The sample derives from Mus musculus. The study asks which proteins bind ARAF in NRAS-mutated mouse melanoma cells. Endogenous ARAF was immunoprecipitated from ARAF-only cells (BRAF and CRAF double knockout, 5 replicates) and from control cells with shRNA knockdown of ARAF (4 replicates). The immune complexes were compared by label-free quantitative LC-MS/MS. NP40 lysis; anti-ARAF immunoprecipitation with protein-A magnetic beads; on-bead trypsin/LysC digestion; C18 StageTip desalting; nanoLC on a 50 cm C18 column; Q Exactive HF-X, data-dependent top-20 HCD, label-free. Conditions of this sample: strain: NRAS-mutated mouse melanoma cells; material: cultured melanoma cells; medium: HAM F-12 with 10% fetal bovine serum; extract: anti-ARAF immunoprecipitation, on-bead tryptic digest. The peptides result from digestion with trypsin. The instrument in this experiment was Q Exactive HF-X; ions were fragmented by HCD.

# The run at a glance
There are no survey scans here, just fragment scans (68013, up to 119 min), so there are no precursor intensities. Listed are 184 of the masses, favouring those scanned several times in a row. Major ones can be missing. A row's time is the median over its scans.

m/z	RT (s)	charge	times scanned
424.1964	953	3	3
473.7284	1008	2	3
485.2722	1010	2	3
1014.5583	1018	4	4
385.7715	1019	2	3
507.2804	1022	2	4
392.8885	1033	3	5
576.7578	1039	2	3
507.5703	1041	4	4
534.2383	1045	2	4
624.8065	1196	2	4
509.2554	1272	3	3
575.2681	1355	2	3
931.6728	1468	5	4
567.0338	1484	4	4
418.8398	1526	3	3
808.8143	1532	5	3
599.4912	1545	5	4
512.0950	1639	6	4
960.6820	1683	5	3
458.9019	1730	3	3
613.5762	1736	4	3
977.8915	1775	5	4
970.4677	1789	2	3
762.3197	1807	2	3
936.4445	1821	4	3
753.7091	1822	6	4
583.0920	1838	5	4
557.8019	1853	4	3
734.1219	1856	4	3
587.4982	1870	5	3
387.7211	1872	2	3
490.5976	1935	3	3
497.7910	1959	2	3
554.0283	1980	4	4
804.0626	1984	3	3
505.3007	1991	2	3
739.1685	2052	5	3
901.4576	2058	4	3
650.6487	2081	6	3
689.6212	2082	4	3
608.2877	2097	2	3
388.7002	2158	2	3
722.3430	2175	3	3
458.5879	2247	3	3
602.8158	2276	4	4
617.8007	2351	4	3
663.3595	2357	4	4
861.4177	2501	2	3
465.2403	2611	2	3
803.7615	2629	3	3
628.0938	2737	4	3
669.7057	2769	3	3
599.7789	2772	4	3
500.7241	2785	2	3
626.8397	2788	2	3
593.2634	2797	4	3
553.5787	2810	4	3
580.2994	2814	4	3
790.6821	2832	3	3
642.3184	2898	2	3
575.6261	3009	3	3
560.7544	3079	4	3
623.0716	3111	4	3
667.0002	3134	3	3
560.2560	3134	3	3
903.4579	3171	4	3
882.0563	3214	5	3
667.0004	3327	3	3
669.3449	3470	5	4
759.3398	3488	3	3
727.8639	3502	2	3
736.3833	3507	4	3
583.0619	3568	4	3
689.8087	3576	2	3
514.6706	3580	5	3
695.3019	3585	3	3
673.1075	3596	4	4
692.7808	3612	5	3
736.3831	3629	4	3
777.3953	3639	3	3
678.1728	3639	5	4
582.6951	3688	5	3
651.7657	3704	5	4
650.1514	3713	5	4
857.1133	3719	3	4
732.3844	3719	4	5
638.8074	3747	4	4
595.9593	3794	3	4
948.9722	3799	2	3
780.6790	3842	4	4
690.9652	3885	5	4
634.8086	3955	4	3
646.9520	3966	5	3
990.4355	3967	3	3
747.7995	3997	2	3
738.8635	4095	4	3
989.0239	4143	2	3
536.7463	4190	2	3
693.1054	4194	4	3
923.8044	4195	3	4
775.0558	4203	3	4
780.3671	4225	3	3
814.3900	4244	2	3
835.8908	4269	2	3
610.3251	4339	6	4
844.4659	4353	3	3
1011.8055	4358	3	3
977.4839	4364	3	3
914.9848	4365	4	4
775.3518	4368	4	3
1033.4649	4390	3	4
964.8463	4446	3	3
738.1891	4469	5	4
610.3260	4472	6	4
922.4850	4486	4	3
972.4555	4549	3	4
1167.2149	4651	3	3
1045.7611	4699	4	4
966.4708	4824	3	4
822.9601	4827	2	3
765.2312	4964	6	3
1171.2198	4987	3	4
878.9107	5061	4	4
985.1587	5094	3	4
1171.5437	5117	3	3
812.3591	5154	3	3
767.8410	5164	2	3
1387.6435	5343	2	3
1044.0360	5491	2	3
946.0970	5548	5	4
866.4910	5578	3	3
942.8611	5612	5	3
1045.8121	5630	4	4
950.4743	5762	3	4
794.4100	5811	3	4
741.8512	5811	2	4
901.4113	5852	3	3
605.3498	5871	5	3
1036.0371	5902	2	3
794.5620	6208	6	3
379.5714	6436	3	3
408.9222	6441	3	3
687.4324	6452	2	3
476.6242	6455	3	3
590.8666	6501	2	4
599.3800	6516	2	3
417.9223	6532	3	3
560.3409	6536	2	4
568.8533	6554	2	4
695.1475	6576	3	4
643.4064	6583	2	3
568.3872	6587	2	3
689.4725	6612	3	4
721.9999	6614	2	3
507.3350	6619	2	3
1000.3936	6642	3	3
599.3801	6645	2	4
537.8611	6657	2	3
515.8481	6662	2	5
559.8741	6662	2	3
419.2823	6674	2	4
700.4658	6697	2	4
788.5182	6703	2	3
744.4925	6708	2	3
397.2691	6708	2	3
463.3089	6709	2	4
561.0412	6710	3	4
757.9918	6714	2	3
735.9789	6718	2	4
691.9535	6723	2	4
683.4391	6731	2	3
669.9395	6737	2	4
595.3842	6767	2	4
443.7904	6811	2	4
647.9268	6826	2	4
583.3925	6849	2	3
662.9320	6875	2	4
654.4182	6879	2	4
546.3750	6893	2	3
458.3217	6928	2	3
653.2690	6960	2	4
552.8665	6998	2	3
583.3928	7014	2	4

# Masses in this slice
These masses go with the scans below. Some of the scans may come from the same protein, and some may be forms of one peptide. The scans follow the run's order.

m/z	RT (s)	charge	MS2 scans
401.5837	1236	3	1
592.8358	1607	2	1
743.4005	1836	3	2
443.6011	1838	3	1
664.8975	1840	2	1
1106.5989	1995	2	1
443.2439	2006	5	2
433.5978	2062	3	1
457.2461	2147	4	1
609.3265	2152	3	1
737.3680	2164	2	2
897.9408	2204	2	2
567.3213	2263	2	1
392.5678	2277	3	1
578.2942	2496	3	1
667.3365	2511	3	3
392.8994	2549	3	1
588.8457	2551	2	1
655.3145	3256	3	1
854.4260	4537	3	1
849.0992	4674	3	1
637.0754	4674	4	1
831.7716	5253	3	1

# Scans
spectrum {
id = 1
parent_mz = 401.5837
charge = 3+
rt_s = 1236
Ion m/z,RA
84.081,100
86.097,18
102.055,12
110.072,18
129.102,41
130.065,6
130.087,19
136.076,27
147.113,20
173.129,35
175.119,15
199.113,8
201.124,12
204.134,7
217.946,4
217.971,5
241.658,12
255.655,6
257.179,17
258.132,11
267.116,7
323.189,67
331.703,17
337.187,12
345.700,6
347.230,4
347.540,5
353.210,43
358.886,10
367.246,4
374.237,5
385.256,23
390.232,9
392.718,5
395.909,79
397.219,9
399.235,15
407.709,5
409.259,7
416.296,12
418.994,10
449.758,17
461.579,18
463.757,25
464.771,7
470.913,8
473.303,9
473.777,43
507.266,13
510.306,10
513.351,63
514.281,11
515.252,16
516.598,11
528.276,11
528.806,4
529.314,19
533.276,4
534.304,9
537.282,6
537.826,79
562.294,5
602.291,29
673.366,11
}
Best hit: RLEYKPIKR, probability 0.99
Labelled peaks: [(84.081, "imm. K-NH3"), (86.097, "imm. L/I"), (102.055, "imm. E"), (136.076, "imm. Y"), (175.119, "y1"), (257.179, "y4²⁺"), (337.187, "b5-NH3²⁺"), (345.700, "b5²⁺"), (395.909, "prec-NH3³⁺"), (399.235, "b3"), (416.296, "y3"), (513.351, "y4"), (534.304, "a4"), (562.294, "b4"), (673.366, "b5-NH3")]

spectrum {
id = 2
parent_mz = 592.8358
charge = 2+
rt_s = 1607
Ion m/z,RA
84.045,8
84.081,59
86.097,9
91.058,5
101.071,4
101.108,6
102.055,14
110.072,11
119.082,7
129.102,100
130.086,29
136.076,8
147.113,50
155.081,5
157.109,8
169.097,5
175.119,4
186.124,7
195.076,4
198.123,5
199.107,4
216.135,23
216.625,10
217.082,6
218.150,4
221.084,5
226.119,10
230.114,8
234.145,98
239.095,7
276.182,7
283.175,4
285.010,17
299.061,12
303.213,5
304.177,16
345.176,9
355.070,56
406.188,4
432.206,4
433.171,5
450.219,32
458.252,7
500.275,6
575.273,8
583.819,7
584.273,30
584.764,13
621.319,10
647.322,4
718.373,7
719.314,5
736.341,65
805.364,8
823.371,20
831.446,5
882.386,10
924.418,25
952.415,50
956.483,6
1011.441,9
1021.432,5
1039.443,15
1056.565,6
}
Best hit: KGPALAIQSGDK, probability 0.90
Labelled peaks: [(84.045, "imm. Q-NH3"), (84.081, "imm. K-NH3"), (86.097, "imm. L/I"), (101.071, "imm. Q"), (101.108, "a1"), (129.102, "y1-H2O"), (130.086, "y1-NH3"), (147.113, "y1"), (169.097, "b2-NH3"), (186.124, "b2"), (283.175, "b3"), (406.188, "y4"), (500.275, "y10²⁺"), (583.819, "prec-H2O²⁺"), (718.373, "y7"), (831.446, "y8"), (1056.565, "y11")]
Another precursor seems to contribute: RFPGYDSESK (2+, m/z 593.28): y2 234.145, b2 304.177, y4 450.219, b4 458.252, b6 736.341, b7 823.371, y8 882.386, b8 952.415, b9 1039.443

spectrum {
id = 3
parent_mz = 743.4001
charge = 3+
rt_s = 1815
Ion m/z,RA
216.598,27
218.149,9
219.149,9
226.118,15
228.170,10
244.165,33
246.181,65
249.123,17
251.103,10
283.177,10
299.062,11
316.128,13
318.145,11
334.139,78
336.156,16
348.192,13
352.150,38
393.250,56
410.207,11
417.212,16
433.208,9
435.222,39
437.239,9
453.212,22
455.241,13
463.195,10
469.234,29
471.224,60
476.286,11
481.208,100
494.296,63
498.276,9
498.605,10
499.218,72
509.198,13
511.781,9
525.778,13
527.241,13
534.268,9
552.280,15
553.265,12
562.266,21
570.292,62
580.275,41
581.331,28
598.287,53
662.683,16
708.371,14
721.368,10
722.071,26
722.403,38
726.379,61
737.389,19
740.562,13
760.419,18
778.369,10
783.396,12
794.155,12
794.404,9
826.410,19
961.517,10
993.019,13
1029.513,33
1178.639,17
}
Best hit: RTGQPM[+15.9949]IHIYLDKETGKPK, probability 0.60
Labelled peaks: [(244.165, "y2"), (469.234, "b8²⁺"), (525.778, "b9²⁺"), (721.368, "b12²⁺"), (722.071, "prec-CH4SO³⁺"), (722.403, "prec-CH4SO³⁺ iso1"), (737.389, "prec-H2O³⁺"), (993.019, "b17²⁺"), (1178.639, "y10")]

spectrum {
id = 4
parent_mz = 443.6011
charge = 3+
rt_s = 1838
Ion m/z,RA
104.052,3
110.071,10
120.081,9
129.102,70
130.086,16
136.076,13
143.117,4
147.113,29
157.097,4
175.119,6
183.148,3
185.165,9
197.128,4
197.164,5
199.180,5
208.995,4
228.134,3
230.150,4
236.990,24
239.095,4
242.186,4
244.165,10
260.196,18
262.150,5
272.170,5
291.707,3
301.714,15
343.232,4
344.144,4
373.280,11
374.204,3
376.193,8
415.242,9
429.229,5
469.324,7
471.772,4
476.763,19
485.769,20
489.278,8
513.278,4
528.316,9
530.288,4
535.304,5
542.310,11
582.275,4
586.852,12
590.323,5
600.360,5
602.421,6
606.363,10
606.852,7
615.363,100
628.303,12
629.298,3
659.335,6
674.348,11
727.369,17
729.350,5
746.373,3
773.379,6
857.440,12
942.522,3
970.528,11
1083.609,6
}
Best hit: VGGRLEDTKLIK, probability 0.99
Labelled peaks: [(129.102, "a2"), (130.086, "y1-NH3"), (147.113, "y1"), (157.097, "b2"), (230.150, "int. TK"), (242.186, "y2-H2O"), (260.196, "y2"), (301.714, "y5²⁺"), (343.232, "int. TKL"), (373.280, "y3"), (535.304, "b10²⁺"), (586.852, "y10²⁺"), (602.421, "y5"), (606.363, "y11-H2O²⁺"), (606.852, "y11-NH3²⁺"), (615.363, "y11²⁺"), (727.369, "b7")]

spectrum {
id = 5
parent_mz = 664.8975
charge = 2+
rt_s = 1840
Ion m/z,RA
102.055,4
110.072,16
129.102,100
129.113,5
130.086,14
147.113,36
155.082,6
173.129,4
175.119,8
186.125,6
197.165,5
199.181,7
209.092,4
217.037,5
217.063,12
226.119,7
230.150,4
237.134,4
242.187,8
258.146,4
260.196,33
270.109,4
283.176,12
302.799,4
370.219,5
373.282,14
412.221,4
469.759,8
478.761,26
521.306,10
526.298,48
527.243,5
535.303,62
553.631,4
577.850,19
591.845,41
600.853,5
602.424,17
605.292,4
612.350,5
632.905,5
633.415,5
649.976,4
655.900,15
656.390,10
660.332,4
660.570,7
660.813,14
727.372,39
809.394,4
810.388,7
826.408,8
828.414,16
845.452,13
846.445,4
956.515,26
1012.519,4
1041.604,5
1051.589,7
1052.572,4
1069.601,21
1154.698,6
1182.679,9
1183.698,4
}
The same neutral mass as scan 4, at another charge and at about the same time. The peaks in common include scan 4's b7, b10²⁺, y1, y2, y3 and y5.
Best hit: VGGRLEDTKLIK, probability 0.99
Labelled peaks: [(102.055, "imm. E"), (129.102, "a2"), (129.113, "imm. R"), (130.086, "y1-NH3"), (147.113, "y1"), (186.125, "a3"), (230.150, "int. TK"), (242.187, "y2-H2O"), (260.196, "y2"), (370.219, "b4"), (373.282, "y3"), (469.759, "b9-H2O²⁺"), (478.761, "b9²⁺"), (526.298, "b10-H2O²⁺"), (535.303, "b10²⁺"), (577.850, "y10-H2O²⁺"), (591.845, "b11²⁺"), (602.424, "y5"), (612.350, "b6"), (656.390, "prec-NH3²⁺"), (727.372, "b7"), (828.414, "b8"), (956.515, "b9"), (1041.604, "a10"), (1051.589, "b10-H2O"), (1052.572, "b10-NH3"), (1069.601, "b10"), (1154.698, "y10-H2O"), (1182.679, "b11")]

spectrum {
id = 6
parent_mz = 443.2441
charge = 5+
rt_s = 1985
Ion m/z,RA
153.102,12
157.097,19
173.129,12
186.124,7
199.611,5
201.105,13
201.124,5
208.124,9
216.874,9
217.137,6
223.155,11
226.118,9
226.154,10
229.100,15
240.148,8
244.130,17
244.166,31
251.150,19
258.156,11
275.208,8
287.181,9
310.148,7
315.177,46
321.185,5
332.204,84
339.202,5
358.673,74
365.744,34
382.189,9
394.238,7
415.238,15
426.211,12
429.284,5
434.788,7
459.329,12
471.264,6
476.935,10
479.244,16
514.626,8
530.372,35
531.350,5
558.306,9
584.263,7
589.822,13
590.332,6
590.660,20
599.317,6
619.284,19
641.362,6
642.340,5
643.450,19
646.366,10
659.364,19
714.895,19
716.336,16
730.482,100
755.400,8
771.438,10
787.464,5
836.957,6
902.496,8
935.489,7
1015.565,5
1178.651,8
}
Best hit: RTGQPMIHIYLDKETGKPK, probability 0.99
Labelled peaks: [(226.154, "y2-H2O"), (240.148, "b2-H2O"), (244.166, "y2"), (258.156, "b2"), (287.181, "a3"), (315.177, "b3"), (321.185, "y6-H2O²⁺"), (339.202, "y9³⁺"), (382.189, "int. MIH"), (394.238, "y7²⁺"), (426.211, "b4-NH3"), (429.284, "y4"), (476.935, "y12³⁺"), (479.244, "int. PMIH"), (514.626, "y13³⁺"), (558.306, "y14³⁺"), (589.822, "y10²⁺"), (590.660, "y15³⁺"), (599.317, "b10²⁺"), (641.362, "y6-H2O"), (642.340, "y6-NH3"), (646.366, "y11²⁺"), (659.364, "y6"), (714.895, "y12²⁺"), (771.438, "y13²⁺"), (787.464, "y7"), (836.957, "y14²⁺"), (902.496, "y8"), (1015.565, "y9"), (1178.651, "y10")]

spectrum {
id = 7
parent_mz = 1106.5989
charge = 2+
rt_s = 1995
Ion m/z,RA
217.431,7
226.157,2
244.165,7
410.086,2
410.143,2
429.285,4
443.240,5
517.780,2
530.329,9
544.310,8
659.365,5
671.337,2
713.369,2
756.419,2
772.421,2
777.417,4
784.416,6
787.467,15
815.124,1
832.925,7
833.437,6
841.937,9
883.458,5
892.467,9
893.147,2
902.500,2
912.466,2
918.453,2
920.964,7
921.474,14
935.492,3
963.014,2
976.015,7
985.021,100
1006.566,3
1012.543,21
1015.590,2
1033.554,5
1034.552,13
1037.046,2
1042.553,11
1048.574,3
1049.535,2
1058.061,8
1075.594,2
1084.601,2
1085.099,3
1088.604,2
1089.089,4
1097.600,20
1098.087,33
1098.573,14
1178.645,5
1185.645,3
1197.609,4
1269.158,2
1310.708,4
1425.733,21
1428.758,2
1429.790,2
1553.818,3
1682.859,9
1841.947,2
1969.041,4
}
The same neutral mass as scan 6, in a different charge state and at about the same time. The peaks in common include that scan's y2, y4, y6, y7, y8 and y10.
Best hit: RTGQPMIHIYLDKETGKPK, probability 0.99
Labelled peaks: [(226.157, "y2-H2O"), (244.165, "y2"), (429.285, "y4"), (443.240, "b4"), (517.780, "b9²⁺"), (530.329, "y5"), (659.365, "y6"), (671.337, "b6"), (713.369, "b12²⁺"), (756.419, "a7"), (777.417, "b13²⁺"), (784.416, "b7"), (787.467, "y7"), (832.925, "b14-H2O²⁺"), (833.437, "b14-NH3²⁺"), (841.937, "b14²⁺"), (883.458, "b15-H2O²⁺"), (892.467, "b15²⁺"), (902.500, "y8"), (912.466, "b16-NH3²⁺"), (920.964, "b16²⁺"), (921.474, "b8"), (976.015, "b17-H2O²⁺"), (985.021, "b17²⁺"), (1006.566, "a9"), (1015.590, "y9"), (1033.554, "b18²⁺"), (1034.552, "b9"), (1097.600, "prec-H2O²⁺"), (1098.087, "prec-NH3²⁺"), (1178.645, "y10"), (1197.609, "b10"), (1310.708, "b11"), (1425.733, "b12"), (1428.758, "y12"), (1553.818, "b13"), (1682.859, "b14"), (1969.041, "b17")]

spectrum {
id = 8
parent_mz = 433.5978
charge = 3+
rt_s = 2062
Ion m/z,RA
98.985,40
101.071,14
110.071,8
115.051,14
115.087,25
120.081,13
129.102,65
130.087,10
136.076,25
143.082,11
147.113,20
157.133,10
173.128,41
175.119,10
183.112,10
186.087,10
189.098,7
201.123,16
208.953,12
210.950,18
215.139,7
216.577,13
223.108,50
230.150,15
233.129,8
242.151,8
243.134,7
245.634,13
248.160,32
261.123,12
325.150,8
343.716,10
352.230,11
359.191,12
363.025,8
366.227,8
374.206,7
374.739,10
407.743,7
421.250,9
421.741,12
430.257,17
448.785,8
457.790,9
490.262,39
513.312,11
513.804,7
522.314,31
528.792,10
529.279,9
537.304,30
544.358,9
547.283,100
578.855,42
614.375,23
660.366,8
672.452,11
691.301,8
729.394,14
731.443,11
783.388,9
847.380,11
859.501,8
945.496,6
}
Best hit: AAIEEIKQRLK, probability 0.99
Labelled peaks: [(101.071, "imm. Q"), (115.087, "a2"), (129.102, "y1-H2O"), (130.087, "y1-NH3"), (143.082, "b2"), (147.113, "y1"), (448.785, "y7-H2O²⁺"), (457.790, "y7²⁺"), (513.312, "y8-H2O²⁺"), (513.804, "y8-NH3²⁺"), (522.314, "y8²⁺"), (544.358, "y4"), (578.855, "y9²⁺"), (614.375, "y10²⁺"), (672.452, "y5")]
Another precursor seems to contribute: KTKPYIQVDIGGGQTK (4+, m/z 434.00): b2 230.150, y2 248.160, y5 490.262, y6 547.283, y7 660.366, b6 731.443, b7 859.501

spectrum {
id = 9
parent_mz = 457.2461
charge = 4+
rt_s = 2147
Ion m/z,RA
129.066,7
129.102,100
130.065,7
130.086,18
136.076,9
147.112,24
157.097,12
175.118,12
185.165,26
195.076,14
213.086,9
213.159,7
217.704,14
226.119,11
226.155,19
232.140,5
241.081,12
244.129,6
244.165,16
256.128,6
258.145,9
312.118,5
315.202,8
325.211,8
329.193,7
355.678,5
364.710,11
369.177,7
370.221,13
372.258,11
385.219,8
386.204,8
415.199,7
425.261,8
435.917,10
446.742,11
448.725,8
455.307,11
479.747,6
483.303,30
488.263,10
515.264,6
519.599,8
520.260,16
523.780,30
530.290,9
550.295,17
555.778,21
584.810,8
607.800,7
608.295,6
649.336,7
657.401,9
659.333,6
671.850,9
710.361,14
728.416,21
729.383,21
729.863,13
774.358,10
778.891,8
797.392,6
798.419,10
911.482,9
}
Best hit: GVIVDKDFSHPQMPKK, probability 0.98
Labelled peaks: [(129.102, "a2"), (130.086, "y1-NH3"), (147.112, "y1"), (157.097, "b2"), (364.710, "y6²⁺"), (372.258, "y3"), (519.599, "y13³⁺"), (550.295, "y9²⁺"), (607.800, "y10²⁺"), (671.850, "y11²⁺"), (710.361, "b7-NH3"), (728.416, "y6"), (778.891, "y13²⁺")]

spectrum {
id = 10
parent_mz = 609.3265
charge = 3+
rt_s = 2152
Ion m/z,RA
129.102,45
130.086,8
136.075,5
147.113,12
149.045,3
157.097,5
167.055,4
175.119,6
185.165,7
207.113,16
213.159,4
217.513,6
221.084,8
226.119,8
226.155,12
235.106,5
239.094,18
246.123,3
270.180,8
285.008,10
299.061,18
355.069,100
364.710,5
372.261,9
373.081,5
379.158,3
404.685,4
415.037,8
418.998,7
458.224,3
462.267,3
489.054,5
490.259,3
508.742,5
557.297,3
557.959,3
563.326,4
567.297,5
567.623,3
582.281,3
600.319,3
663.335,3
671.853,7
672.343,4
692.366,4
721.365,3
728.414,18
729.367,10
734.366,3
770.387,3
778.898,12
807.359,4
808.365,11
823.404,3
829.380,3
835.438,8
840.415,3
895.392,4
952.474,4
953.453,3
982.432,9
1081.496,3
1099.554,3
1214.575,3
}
The same neutral mass as scan 9, at another charge and at about the same time. Shared peaks include that scan's b2, y1, y3, y6, y6²⁺, y11²⁺ and y13²⁺.
Best hit: GVIVDKDFSHPQMPKK, probability 0.99
Labelled peaks: [(129.102, "a2"), (130.086, "y1-NH3"), (147.113, "y1"), (157.097, "b2"), (270.180, "b3"), (364.710, "y6²⁺"), (372.261, "y3"), (458.224, "int. VDKD"), (557.297, "y14³⁺"), (663.335, "y11-NH3²⁺"), (671.853, "y11²⁺"), (728.414, "y6"), (729.367, "y12²⁺"), (770.387, "y13-NH3²⁺"), (778.898, "y13²⁺"), (835.438, "y14²⁺"), (1099.554, "y9")]

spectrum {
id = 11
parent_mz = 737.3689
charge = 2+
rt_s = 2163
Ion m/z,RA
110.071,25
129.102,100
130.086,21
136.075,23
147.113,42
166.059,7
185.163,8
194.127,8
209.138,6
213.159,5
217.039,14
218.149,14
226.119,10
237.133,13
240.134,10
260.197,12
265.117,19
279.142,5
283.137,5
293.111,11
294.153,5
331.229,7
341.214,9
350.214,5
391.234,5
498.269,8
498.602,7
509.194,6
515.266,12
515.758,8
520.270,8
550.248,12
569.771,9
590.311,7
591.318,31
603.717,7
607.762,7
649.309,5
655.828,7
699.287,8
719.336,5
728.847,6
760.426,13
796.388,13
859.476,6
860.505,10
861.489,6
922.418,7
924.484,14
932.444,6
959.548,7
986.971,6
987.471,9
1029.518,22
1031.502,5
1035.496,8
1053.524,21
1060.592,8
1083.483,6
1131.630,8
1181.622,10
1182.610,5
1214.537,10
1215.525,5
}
Best hit: YEKEKFEEMIK, probability 0.99
Labelled peaks: [(129.102, "y1-H2O"), (130.086, "y1-NH3"), (136.075, "imm. Y"), (147.113, "y1"), (260.197, "y2"), (265.117, "a2"), (293.111, "b2"), (391.234, "y3"), (520.270, "y4"), (550.248, "b4"), (591.318, "y9²⁺"), (607.762, "b9²⁺"), (655.828, "y10²⁺"), (728.847, "prec-NH3²⁺"), (796.388, "y6"), (924.484, "y7"), (1053.524, "y8"), (1083.483, "b8"), (1181.622, "y9"), (1214.537, "b9")]

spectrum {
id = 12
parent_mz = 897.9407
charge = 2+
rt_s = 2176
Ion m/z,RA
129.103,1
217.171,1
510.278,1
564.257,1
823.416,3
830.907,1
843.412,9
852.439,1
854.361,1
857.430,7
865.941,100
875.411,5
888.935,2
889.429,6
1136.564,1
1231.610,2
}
Best hit: R[+28.0313]GGPGGPPGPLMEQM[+15.9949]GGR, probability 0.35
Labelled peaks: [(510.278, "b6"), (564.257, "y5"), (865.941, "prec-CH4SO²⁺"), (888.935, "prec-H2O²⁺"), (889.429, "prec-NH3²⁺"), (1231.610, "b13")]

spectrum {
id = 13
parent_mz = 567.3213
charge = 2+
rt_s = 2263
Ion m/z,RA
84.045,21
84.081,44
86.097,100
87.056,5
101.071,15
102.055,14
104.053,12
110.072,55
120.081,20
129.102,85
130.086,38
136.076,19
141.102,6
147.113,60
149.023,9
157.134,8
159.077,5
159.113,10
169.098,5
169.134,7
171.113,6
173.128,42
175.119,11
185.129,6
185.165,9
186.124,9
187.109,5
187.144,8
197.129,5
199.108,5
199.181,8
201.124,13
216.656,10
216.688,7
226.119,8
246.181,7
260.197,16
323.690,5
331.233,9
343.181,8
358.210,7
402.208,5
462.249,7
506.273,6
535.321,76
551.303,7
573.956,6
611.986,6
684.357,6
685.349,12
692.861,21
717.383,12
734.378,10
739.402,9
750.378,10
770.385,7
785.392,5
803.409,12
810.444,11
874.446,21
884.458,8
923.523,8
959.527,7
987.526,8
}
Best hit: SRLM[+15.9949]GLEALK, probability 0.90
Labelled peaks: [(84.045, "imm. E-H2O"), (84.081, "imm. K-NH3"), (86.097, "imm. L/I"), (102.055, "imm. E"), (104.053, "imm. M"), (129.102, "y1-H2O"), (130.086, "y1-NH3"), (147.113, "y1"), (260.197, "y2"), (331.233, "y3"), (402.208, "b7²⁺"), (535.321, "prec-CH4SO²⁺"), (785.392, "b7-H2O"), (803.409, "b7"), (810.444, "b8-CH4SO"), (874.446, "b8"), (987.526, "b9")]

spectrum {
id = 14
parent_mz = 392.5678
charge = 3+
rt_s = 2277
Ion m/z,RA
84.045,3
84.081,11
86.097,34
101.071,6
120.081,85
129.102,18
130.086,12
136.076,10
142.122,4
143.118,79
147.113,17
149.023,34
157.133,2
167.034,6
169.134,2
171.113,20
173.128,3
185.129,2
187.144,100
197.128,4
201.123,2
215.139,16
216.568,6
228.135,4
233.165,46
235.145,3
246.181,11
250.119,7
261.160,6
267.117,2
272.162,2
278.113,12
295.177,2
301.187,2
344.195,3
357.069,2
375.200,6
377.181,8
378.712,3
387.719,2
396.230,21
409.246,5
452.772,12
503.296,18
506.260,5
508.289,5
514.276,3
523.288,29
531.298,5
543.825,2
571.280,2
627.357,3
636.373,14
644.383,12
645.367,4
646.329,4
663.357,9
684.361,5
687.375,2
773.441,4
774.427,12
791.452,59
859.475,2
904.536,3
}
Best hit: AVTIFIRGGNK, probability 0.99
Labelled peaks: [(84.081, "imm. K-NH3"), (86.097, "imm. L/I"), (120.081, "imm. F"), (129.102, "y1-H2O"), (130.086, "y1-NH3"), (143.118, "a2"), (147.113, "y1"), (171.113, "b2"), (173.128, "int. VT-CO"), (187.144, "int. TI-CO"), (197.128, "int. TI-H2O"), (201.123, "int. VT"), (215.139, "int. TI"), (233.165, "int. IF-CO"), (261.160, "int. IF"), (272.162, "b3"), (375.200, "y4"), (387.719, "y7-NH3²⁺"), (396.230, "y7²⁺"), (452.772, "y8²⁺"), (503.296, "y9²⁺"), (514.276, "y5-NH3"), (531.298, "y5"), (543.825, "y10-H2O²⁺"), (627.357, "y6-NH3"), (644.383, "y6"), (774.427, "y7-NH3"), (791.452, "y7"), (904.536, "y8")]

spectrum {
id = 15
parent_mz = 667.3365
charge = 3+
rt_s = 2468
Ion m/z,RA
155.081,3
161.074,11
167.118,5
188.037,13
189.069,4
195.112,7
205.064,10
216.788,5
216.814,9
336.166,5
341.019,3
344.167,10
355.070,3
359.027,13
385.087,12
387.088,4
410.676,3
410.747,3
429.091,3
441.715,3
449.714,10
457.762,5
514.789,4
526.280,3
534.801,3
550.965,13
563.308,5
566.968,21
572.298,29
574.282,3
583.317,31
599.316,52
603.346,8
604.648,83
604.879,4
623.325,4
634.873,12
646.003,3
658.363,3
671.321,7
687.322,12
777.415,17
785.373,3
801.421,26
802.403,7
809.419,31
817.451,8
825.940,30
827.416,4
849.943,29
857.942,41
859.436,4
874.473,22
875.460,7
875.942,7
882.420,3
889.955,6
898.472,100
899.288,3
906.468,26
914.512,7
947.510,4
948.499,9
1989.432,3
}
Best hit: GM[+15.9949]PPPLR[+28.0313]GGPGGPGGPGGPMGR, probability 0.25; GMPPPLR[+28.0313]GGP[+15.9949]GGPGGPGGPMGR, probability 0.10
Labelled peaks under the best match: [(205.064, "b2"), (336.166, "y7²⁺"), (441.715, "y10²⁺"), (566.968, "y19³⁺"), (574.282, "y6"), (599.316, "b13-H2O²⁺"), (646.003, "prec-CH4SO³⁺"), (671.321, "y7"), (785.373, "y9"), (801.421, "y18²⁺"), (849.943, "y19²⁺"), (875.942, "b20-H2O²⁺"), (882.420, "y10"), (889.955, "y20-NH3²⁺"), (898.472, "y20²⁺")]

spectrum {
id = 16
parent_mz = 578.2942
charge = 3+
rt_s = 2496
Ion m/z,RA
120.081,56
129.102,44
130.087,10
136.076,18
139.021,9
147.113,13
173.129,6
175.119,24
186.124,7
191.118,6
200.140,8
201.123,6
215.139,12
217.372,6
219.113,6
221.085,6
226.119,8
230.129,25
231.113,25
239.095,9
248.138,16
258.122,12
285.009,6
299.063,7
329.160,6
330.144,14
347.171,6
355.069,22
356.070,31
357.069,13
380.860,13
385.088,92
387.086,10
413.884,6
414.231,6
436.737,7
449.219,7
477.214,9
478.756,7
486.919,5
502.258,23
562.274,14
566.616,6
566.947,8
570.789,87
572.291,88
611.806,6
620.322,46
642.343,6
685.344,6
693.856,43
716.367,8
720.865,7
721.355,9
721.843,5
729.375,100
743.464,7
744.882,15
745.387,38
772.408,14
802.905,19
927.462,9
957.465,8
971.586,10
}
Best hit: QFAFVHMRENAGAVR, probability 0.99
Labelled peaks: [(120.081, "imm. F"), (175.119, "y1"), (191.118, "int. FA-CO"), (219.113, "int. FA"), (248.138, "a2"), (258.122, "b2-H2O"), (329.160, "b3-H2O"), (330.144, "b3-NH3"), (347.171, "b3"), (436.737, "y8²⁺"), (477.214, "b4-NH3"), (502.258, "y9²⁺"), (562.274, "y10-NH3²⁺"), (570.789, "y10²⁺"), (572.291, "prec-H2O³⁺"), (611.806, "y11-NH3²⁺"), (620.322, "y11²⁺"), (685.344, "y12-NH3²⁺"), (693.856, "y12²⁺"), (716.367, "y7"), (720.865, "y13-NH3²⁺"), (729.375, "y13²⁺"), (802.905, "y14²⁺")]

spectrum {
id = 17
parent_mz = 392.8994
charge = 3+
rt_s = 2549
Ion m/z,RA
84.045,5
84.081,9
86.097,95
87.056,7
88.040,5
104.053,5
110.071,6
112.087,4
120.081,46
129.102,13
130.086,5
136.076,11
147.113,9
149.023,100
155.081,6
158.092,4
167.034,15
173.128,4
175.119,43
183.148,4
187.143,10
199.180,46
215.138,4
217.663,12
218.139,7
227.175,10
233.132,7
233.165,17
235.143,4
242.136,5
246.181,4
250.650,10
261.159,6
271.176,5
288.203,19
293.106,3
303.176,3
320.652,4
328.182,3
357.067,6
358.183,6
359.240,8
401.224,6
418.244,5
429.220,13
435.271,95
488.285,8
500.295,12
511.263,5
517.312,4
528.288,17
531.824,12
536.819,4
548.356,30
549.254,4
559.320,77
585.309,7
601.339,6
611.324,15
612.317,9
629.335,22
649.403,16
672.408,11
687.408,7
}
Best hit: NSRAVTIFIR, probability 0.99
Labelled peaks: [(86.097, "imm. L/I"), (87.056, "a1"), (112.087, "imm. R-NH3"), (120.081, "imm. F"), (158.092, "y1-NH3"), (175.119, "y1"), (187.143, "int. TI-CO"), (215.138, "int. TI"), (218.139, "y3²⁺"), (233.165, "int. IF-CO"), (261.159, "int. IF"), (271.176, "y2-NH3"), (288.203, "y2"), (358.183, "b3"), (401.224, "a4"), (418.244, "y3-NH3"), (429.220, "b4"), (435.271, "y3"), (500.295, "a5"), (511.263, "b5-NH3"), (528.288, "b5"), (531.824, "y9²⁺"), (548.356, "y4"), (601.339, "a6"), (611.324, "b6-H2O"), (629.335, "b6"), (649.403, "y5")]

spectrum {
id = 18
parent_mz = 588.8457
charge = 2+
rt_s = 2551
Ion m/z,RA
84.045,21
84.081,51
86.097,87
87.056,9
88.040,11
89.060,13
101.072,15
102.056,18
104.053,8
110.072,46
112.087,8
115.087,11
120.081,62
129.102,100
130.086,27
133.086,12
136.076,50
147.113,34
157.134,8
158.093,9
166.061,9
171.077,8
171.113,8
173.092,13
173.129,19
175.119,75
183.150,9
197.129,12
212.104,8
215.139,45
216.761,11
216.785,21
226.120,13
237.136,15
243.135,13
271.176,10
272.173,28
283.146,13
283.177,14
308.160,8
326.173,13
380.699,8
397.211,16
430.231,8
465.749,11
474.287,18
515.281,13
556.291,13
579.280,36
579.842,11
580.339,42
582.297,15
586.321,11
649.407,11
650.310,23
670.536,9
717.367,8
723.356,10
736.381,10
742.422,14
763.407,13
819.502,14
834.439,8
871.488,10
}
Best hit: NSRAVTIFIR, probability 0.90
Labelled peaks: [(86.097, "imm. L/I"), (87.056, "a1"), (112.087, "imm. R-NH3"), (120.081, "imm. F"), (158.093, "y1-NH3"), (175.119, "y1"), (271.176, "y2-NH3"), (579.842, "prec-H2O²⁺"), (580.339, "prec-NH3²⁺"), (649.407, "y5"), (742.422, "b7"), (819.502, "y7"), (871.488, "b8-H2O")]

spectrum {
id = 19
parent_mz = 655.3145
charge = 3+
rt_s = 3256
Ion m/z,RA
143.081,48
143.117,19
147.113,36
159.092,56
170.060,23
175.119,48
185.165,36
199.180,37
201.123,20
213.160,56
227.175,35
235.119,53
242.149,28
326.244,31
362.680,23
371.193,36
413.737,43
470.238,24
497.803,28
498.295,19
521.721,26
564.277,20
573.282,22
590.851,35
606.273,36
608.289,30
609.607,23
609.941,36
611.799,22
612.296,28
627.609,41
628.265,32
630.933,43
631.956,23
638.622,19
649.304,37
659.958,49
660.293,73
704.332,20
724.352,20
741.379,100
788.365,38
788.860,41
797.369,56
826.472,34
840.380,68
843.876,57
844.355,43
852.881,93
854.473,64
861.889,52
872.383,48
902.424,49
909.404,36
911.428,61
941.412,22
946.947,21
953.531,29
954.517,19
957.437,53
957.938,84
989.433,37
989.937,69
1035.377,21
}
Best hit: AAVEWFDGKDFQGSKLK, carrying a potassium ion in place of a proton (+37.956 Da) at an undetermined site, probability 0.90
Labelled peaks: [(143.081, "b2"), (147.113, "y1"), (159.092, "imm. W"), (242.149, "b3"), (371.193, "b4"), (521.721, "b9²⁺"), (649.304, "prec-H2O³⁺"), (704.332, "b6"), (788.365, "y13-H2O²⁺"), (788.860, "y13-NH3²⁺"), (797.369, "y13²⁺"), (843.876, "b15-H2O²⁺"), (844.355, "b15-NH3²⁺"), (852.881, "b15²⁺"), (861.889, "y14²⁺"), (902.424, "y15-H2O²⁺"), (909.404, "b16²⁺"), (911.428, "y15²⁺"), (946.947, "y16²⁺")]

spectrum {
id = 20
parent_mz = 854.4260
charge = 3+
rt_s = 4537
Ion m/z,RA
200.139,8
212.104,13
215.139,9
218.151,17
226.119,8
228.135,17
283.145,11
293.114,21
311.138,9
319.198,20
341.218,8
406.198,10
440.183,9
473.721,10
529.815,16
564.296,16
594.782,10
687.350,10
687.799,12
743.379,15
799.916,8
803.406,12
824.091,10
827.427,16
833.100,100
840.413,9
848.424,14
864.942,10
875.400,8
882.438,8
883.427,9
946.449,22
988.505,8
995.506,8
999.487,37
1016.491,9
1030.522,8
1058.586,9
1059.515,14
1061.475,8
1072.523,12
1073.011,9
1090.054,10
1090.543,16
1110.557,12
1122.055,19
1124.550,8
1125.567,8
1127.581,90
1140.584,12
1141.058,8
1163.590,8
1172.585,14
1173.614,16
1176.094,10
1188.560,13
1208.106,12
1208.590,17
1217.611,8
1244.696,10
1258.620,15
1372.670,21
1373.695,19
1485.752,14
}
Best hit: M[+15.9949]LAEREEALEEADELERLVTAK, probability 0.90
Labelled peaks: [(200.139, "y2-H2O"), (218.151, "y2"), (319.198, "y3"), (473.721, "b8²⁺"), (529.815, "y9²⁺"), (594.782, "b10²⁺"), (743.379, "y13-NH3²⁺"), (799.916, "y14-NH3²⁺"), (833.100, "prec-CH4SO³⁺"), (848.424, "prec-H2O³⁺"), (875.400, "b7"), (882.438, "b8-CH4SO"), (946.449, "b8"), (1059.515, "b9"), (1072.523, "b18²⁺"), (1122.055, "b19²⁺"), (1163.590, "b20-H2O²⁺"), (1172.585, "b20²⁺"), (1188.560, "b10"), (1208.106, "b21²⁺"), (1244.696, "y11"), (1485.752, "y13-NH3")]

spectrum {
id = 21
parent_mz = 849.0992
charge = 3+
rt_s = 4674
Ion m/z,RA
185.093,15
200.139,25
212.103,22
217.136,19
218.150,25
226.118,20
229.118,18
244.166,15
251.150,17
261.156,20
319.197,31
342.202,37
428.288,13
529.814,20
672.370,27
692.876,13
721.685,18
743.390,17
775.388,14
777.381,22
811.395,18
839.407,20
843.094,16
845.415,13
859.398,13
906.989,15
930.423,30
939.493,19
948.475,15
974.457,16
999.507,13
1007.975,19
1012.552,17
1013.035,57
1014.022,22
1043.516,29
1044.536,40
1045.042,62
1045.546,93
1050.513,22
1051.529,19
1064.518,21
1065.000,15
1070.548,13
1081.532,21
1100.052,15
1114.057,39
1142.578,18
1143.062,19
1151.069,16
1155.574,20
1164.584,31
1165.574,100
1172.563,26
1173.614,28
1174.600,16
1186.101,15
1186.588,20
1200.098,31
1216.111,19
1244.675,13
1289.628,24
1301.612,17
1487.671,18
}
Compared with scan 20, the neutral mass is about 15.98 Da lighter. The peaks in common include scan 20's y2, y3, y9²⁺ and y11. Shifted by that mass, divided by the ion's charge: scan 20's b9 to 1043.516, b10 to 1172.563, b18²⁺ to 1064.518, b19²⁺ to 1114.057, b20²⁺ to 1164.584.
Best hit: MLAEREEALEEADELERLVTAK, probability 0.99
Labelled peaks: [(200.139, "y2-H2O"), (217.136, "a2"), (218.150, "y2"), (319.197, "y3"), (529.814, "y9²⁺"), (843.094, "prec-H2O³⁺"), (859.398, "b7"), (930.423, "b8"), (1007.975, "b17²⁺"), (1043.516, "b9"), (1064.518, "b18²⁺"), (1114.057, "b19²⁺"), (1142.578, "y20-NH3²⁺"), (1151.069, "y20²⁺"), (1155.574, "b20-H2O²⁺"), (1164.584, "b20²⁺"), (1172.563, "b10"), (1200.098, "b21²⁺"), (1244.675, "y11"), (1301.612, "b11"), (1487.671, "b13")]

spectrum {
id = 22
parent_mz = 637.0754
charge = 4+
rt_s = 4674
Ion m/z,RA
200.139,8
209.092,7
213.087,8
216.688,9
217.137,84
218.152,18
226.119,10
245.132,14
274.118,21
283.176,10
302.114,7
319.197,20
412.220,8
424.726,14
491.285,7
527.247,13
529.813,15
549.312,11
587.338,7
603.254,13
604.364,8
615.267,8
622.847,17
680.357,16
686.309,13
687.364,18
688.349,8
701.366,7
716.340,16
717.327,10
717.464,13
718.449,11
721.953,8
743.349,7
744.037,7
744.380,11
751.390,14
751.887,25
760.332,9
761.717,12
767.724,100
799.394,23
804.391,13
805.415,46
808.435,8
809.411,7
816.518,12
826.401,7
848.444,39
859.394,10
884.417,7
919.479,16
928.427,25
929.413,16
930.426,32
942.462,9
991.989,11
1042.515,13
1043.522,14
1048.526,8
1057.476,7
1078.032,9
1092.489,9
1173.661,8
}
The same neutral mass as scan 21, in a different charge state and at about the same time. The peaks in common include scan 21's b7, b8, b9, y2, y3 and y9²⁺.
Best hit: MLAEREEALEEADELERLVTAK, probability 0.99
Labelled peaks: [(200.139, "y2-H2O"), (217.137, "a2"), (218.152, "y2"), (245.132, "b2"), (319.197, "y3"), (529.813, "y9²⁺"), (587.338, "y10²⁺"), (622.847, "y11²⁺"), (687.364, "y12²⁺"), (744.037, "y19³⁺"), (751.887, "y13²⁺"), (767.724, "y20³⁺"), (805.415, "y21³⁺"), (808.435, "y14²⁺"), (859.394, "b7"), (930.426, "b8"), (1042.515, "y18-NH3²⁺"), (1043.522, "b9"), (1173.661, "y10")]

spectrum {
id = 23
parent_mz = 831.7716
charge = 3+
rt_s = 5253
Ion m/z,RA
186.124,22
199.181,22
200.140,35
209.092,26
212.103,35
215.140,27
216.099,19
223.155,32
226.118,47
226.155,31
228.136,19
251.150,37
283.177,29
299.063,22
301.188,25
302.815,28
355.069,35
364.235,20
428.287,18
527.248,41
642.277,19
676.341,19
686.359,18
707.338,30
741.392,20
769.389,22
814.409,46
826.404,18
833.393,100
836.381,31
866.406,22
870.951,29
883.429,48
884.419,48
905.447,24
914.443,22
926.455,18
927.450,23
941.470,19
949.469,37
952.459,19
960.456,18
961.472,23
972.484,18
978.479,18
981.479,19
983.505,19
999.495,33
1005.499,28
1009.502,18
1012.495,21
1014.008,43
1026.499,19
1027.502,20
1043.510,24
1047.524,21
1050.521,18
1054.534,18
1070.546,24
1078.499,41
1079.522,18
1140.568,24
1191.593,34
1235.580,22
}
Best hit: none found

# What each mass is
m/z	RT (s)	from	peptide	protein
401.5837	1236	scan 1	RLEYKPIKR	Pcx
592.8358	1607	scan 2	KGPALAIQSGDK	Rbm14
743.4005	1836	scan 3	RTGQPM[+15.9949]IHIYLDKETGKPK (uncertain)	Ewsr1, if the peptide is right
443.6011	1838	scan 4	VGGRLEDTKLIK	Cct5
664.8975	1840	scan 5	VGGRLEDTKLIK	Cct5
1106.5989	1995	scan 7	RTGQPMIHIYLDKETGKPK	Ewsr1
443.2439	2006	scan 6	RTGQPMIHIYLDKETGKPK	Ewsr1
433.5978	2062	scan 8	AAIEEIKQRLK	Nol12
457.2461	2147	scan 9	GVIVDKDFSHPQMPKK	Cct5
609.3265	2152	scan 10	GVIVDKDFSHPQMPKK	Cct5
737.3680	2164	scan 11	YEKEKFEEMIK	Cct5
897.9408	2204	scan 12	R[+28.0313]GGPGGPPGPLMEQM[+15.9949]GGR (only a guess)	Ewsr1, if the peptide is right
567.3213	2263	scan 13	SRLM[+15.9949]GLEALK	Cct5
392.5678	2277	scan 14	AVTIFIRGGNK	Cct5
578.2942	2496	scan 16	QFAFVHMRENAGAVR	Rbm14
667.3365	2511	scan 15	GM[+15.9949]PPPLR[+28.0313]GGPGGPGGPGGPMGR (only a guess)	Ewsr1, if the peptide is right
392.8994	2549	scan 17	NSRAVTIFIR	Cct5
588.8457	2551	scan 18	NSRAVTIFIR	Cct5
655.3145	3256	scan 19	AAVEWFDGKDFQGSKLK plus a potassium ion in place of a proton (+37.956 Da), site not determined	Ewsr1
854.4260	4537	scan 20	M[+15.9949]LAEREEALEEADELERLVTAK	Nol12
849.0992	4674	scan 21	MLAEREEALEEADELERLVTAK	Nol12
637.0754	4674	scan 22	MLAEREEALEEADELERLVTAK	Nol12
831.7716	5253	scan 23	unlabelled	-

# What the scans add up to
- Scans 2 and 16: 2 peptides of RNA-binding protein 14 (Rbm14, Q8C2Q3). These scans cover residues 36-50 and 153-164 of its 669 residues.
- Scans 4, 5, 9, 10, 11, 13, 14, 17 and 18: 6 peptides of T-complex protein 1 subunit epsilon (Cct5, P80316). These scans cover residues 26-35, 215-242, 280-290 and 379-392 of its 541 residues.
- Scans 6, 7 and 19: 2 peptides of RNA-binding protein EWS (Ewsr1, Q61545). These scans cover residues 391-409 and 424-440 of its 655 residues. Scans 3, 12 and 15 may belong here too.
- Scans 8, 20, 21 and 22: 2 peptides of Nucleolar protein 12 (Nol12, Q8BG17). These scans cover residues 45-55 and 72-93 of its 217 residues.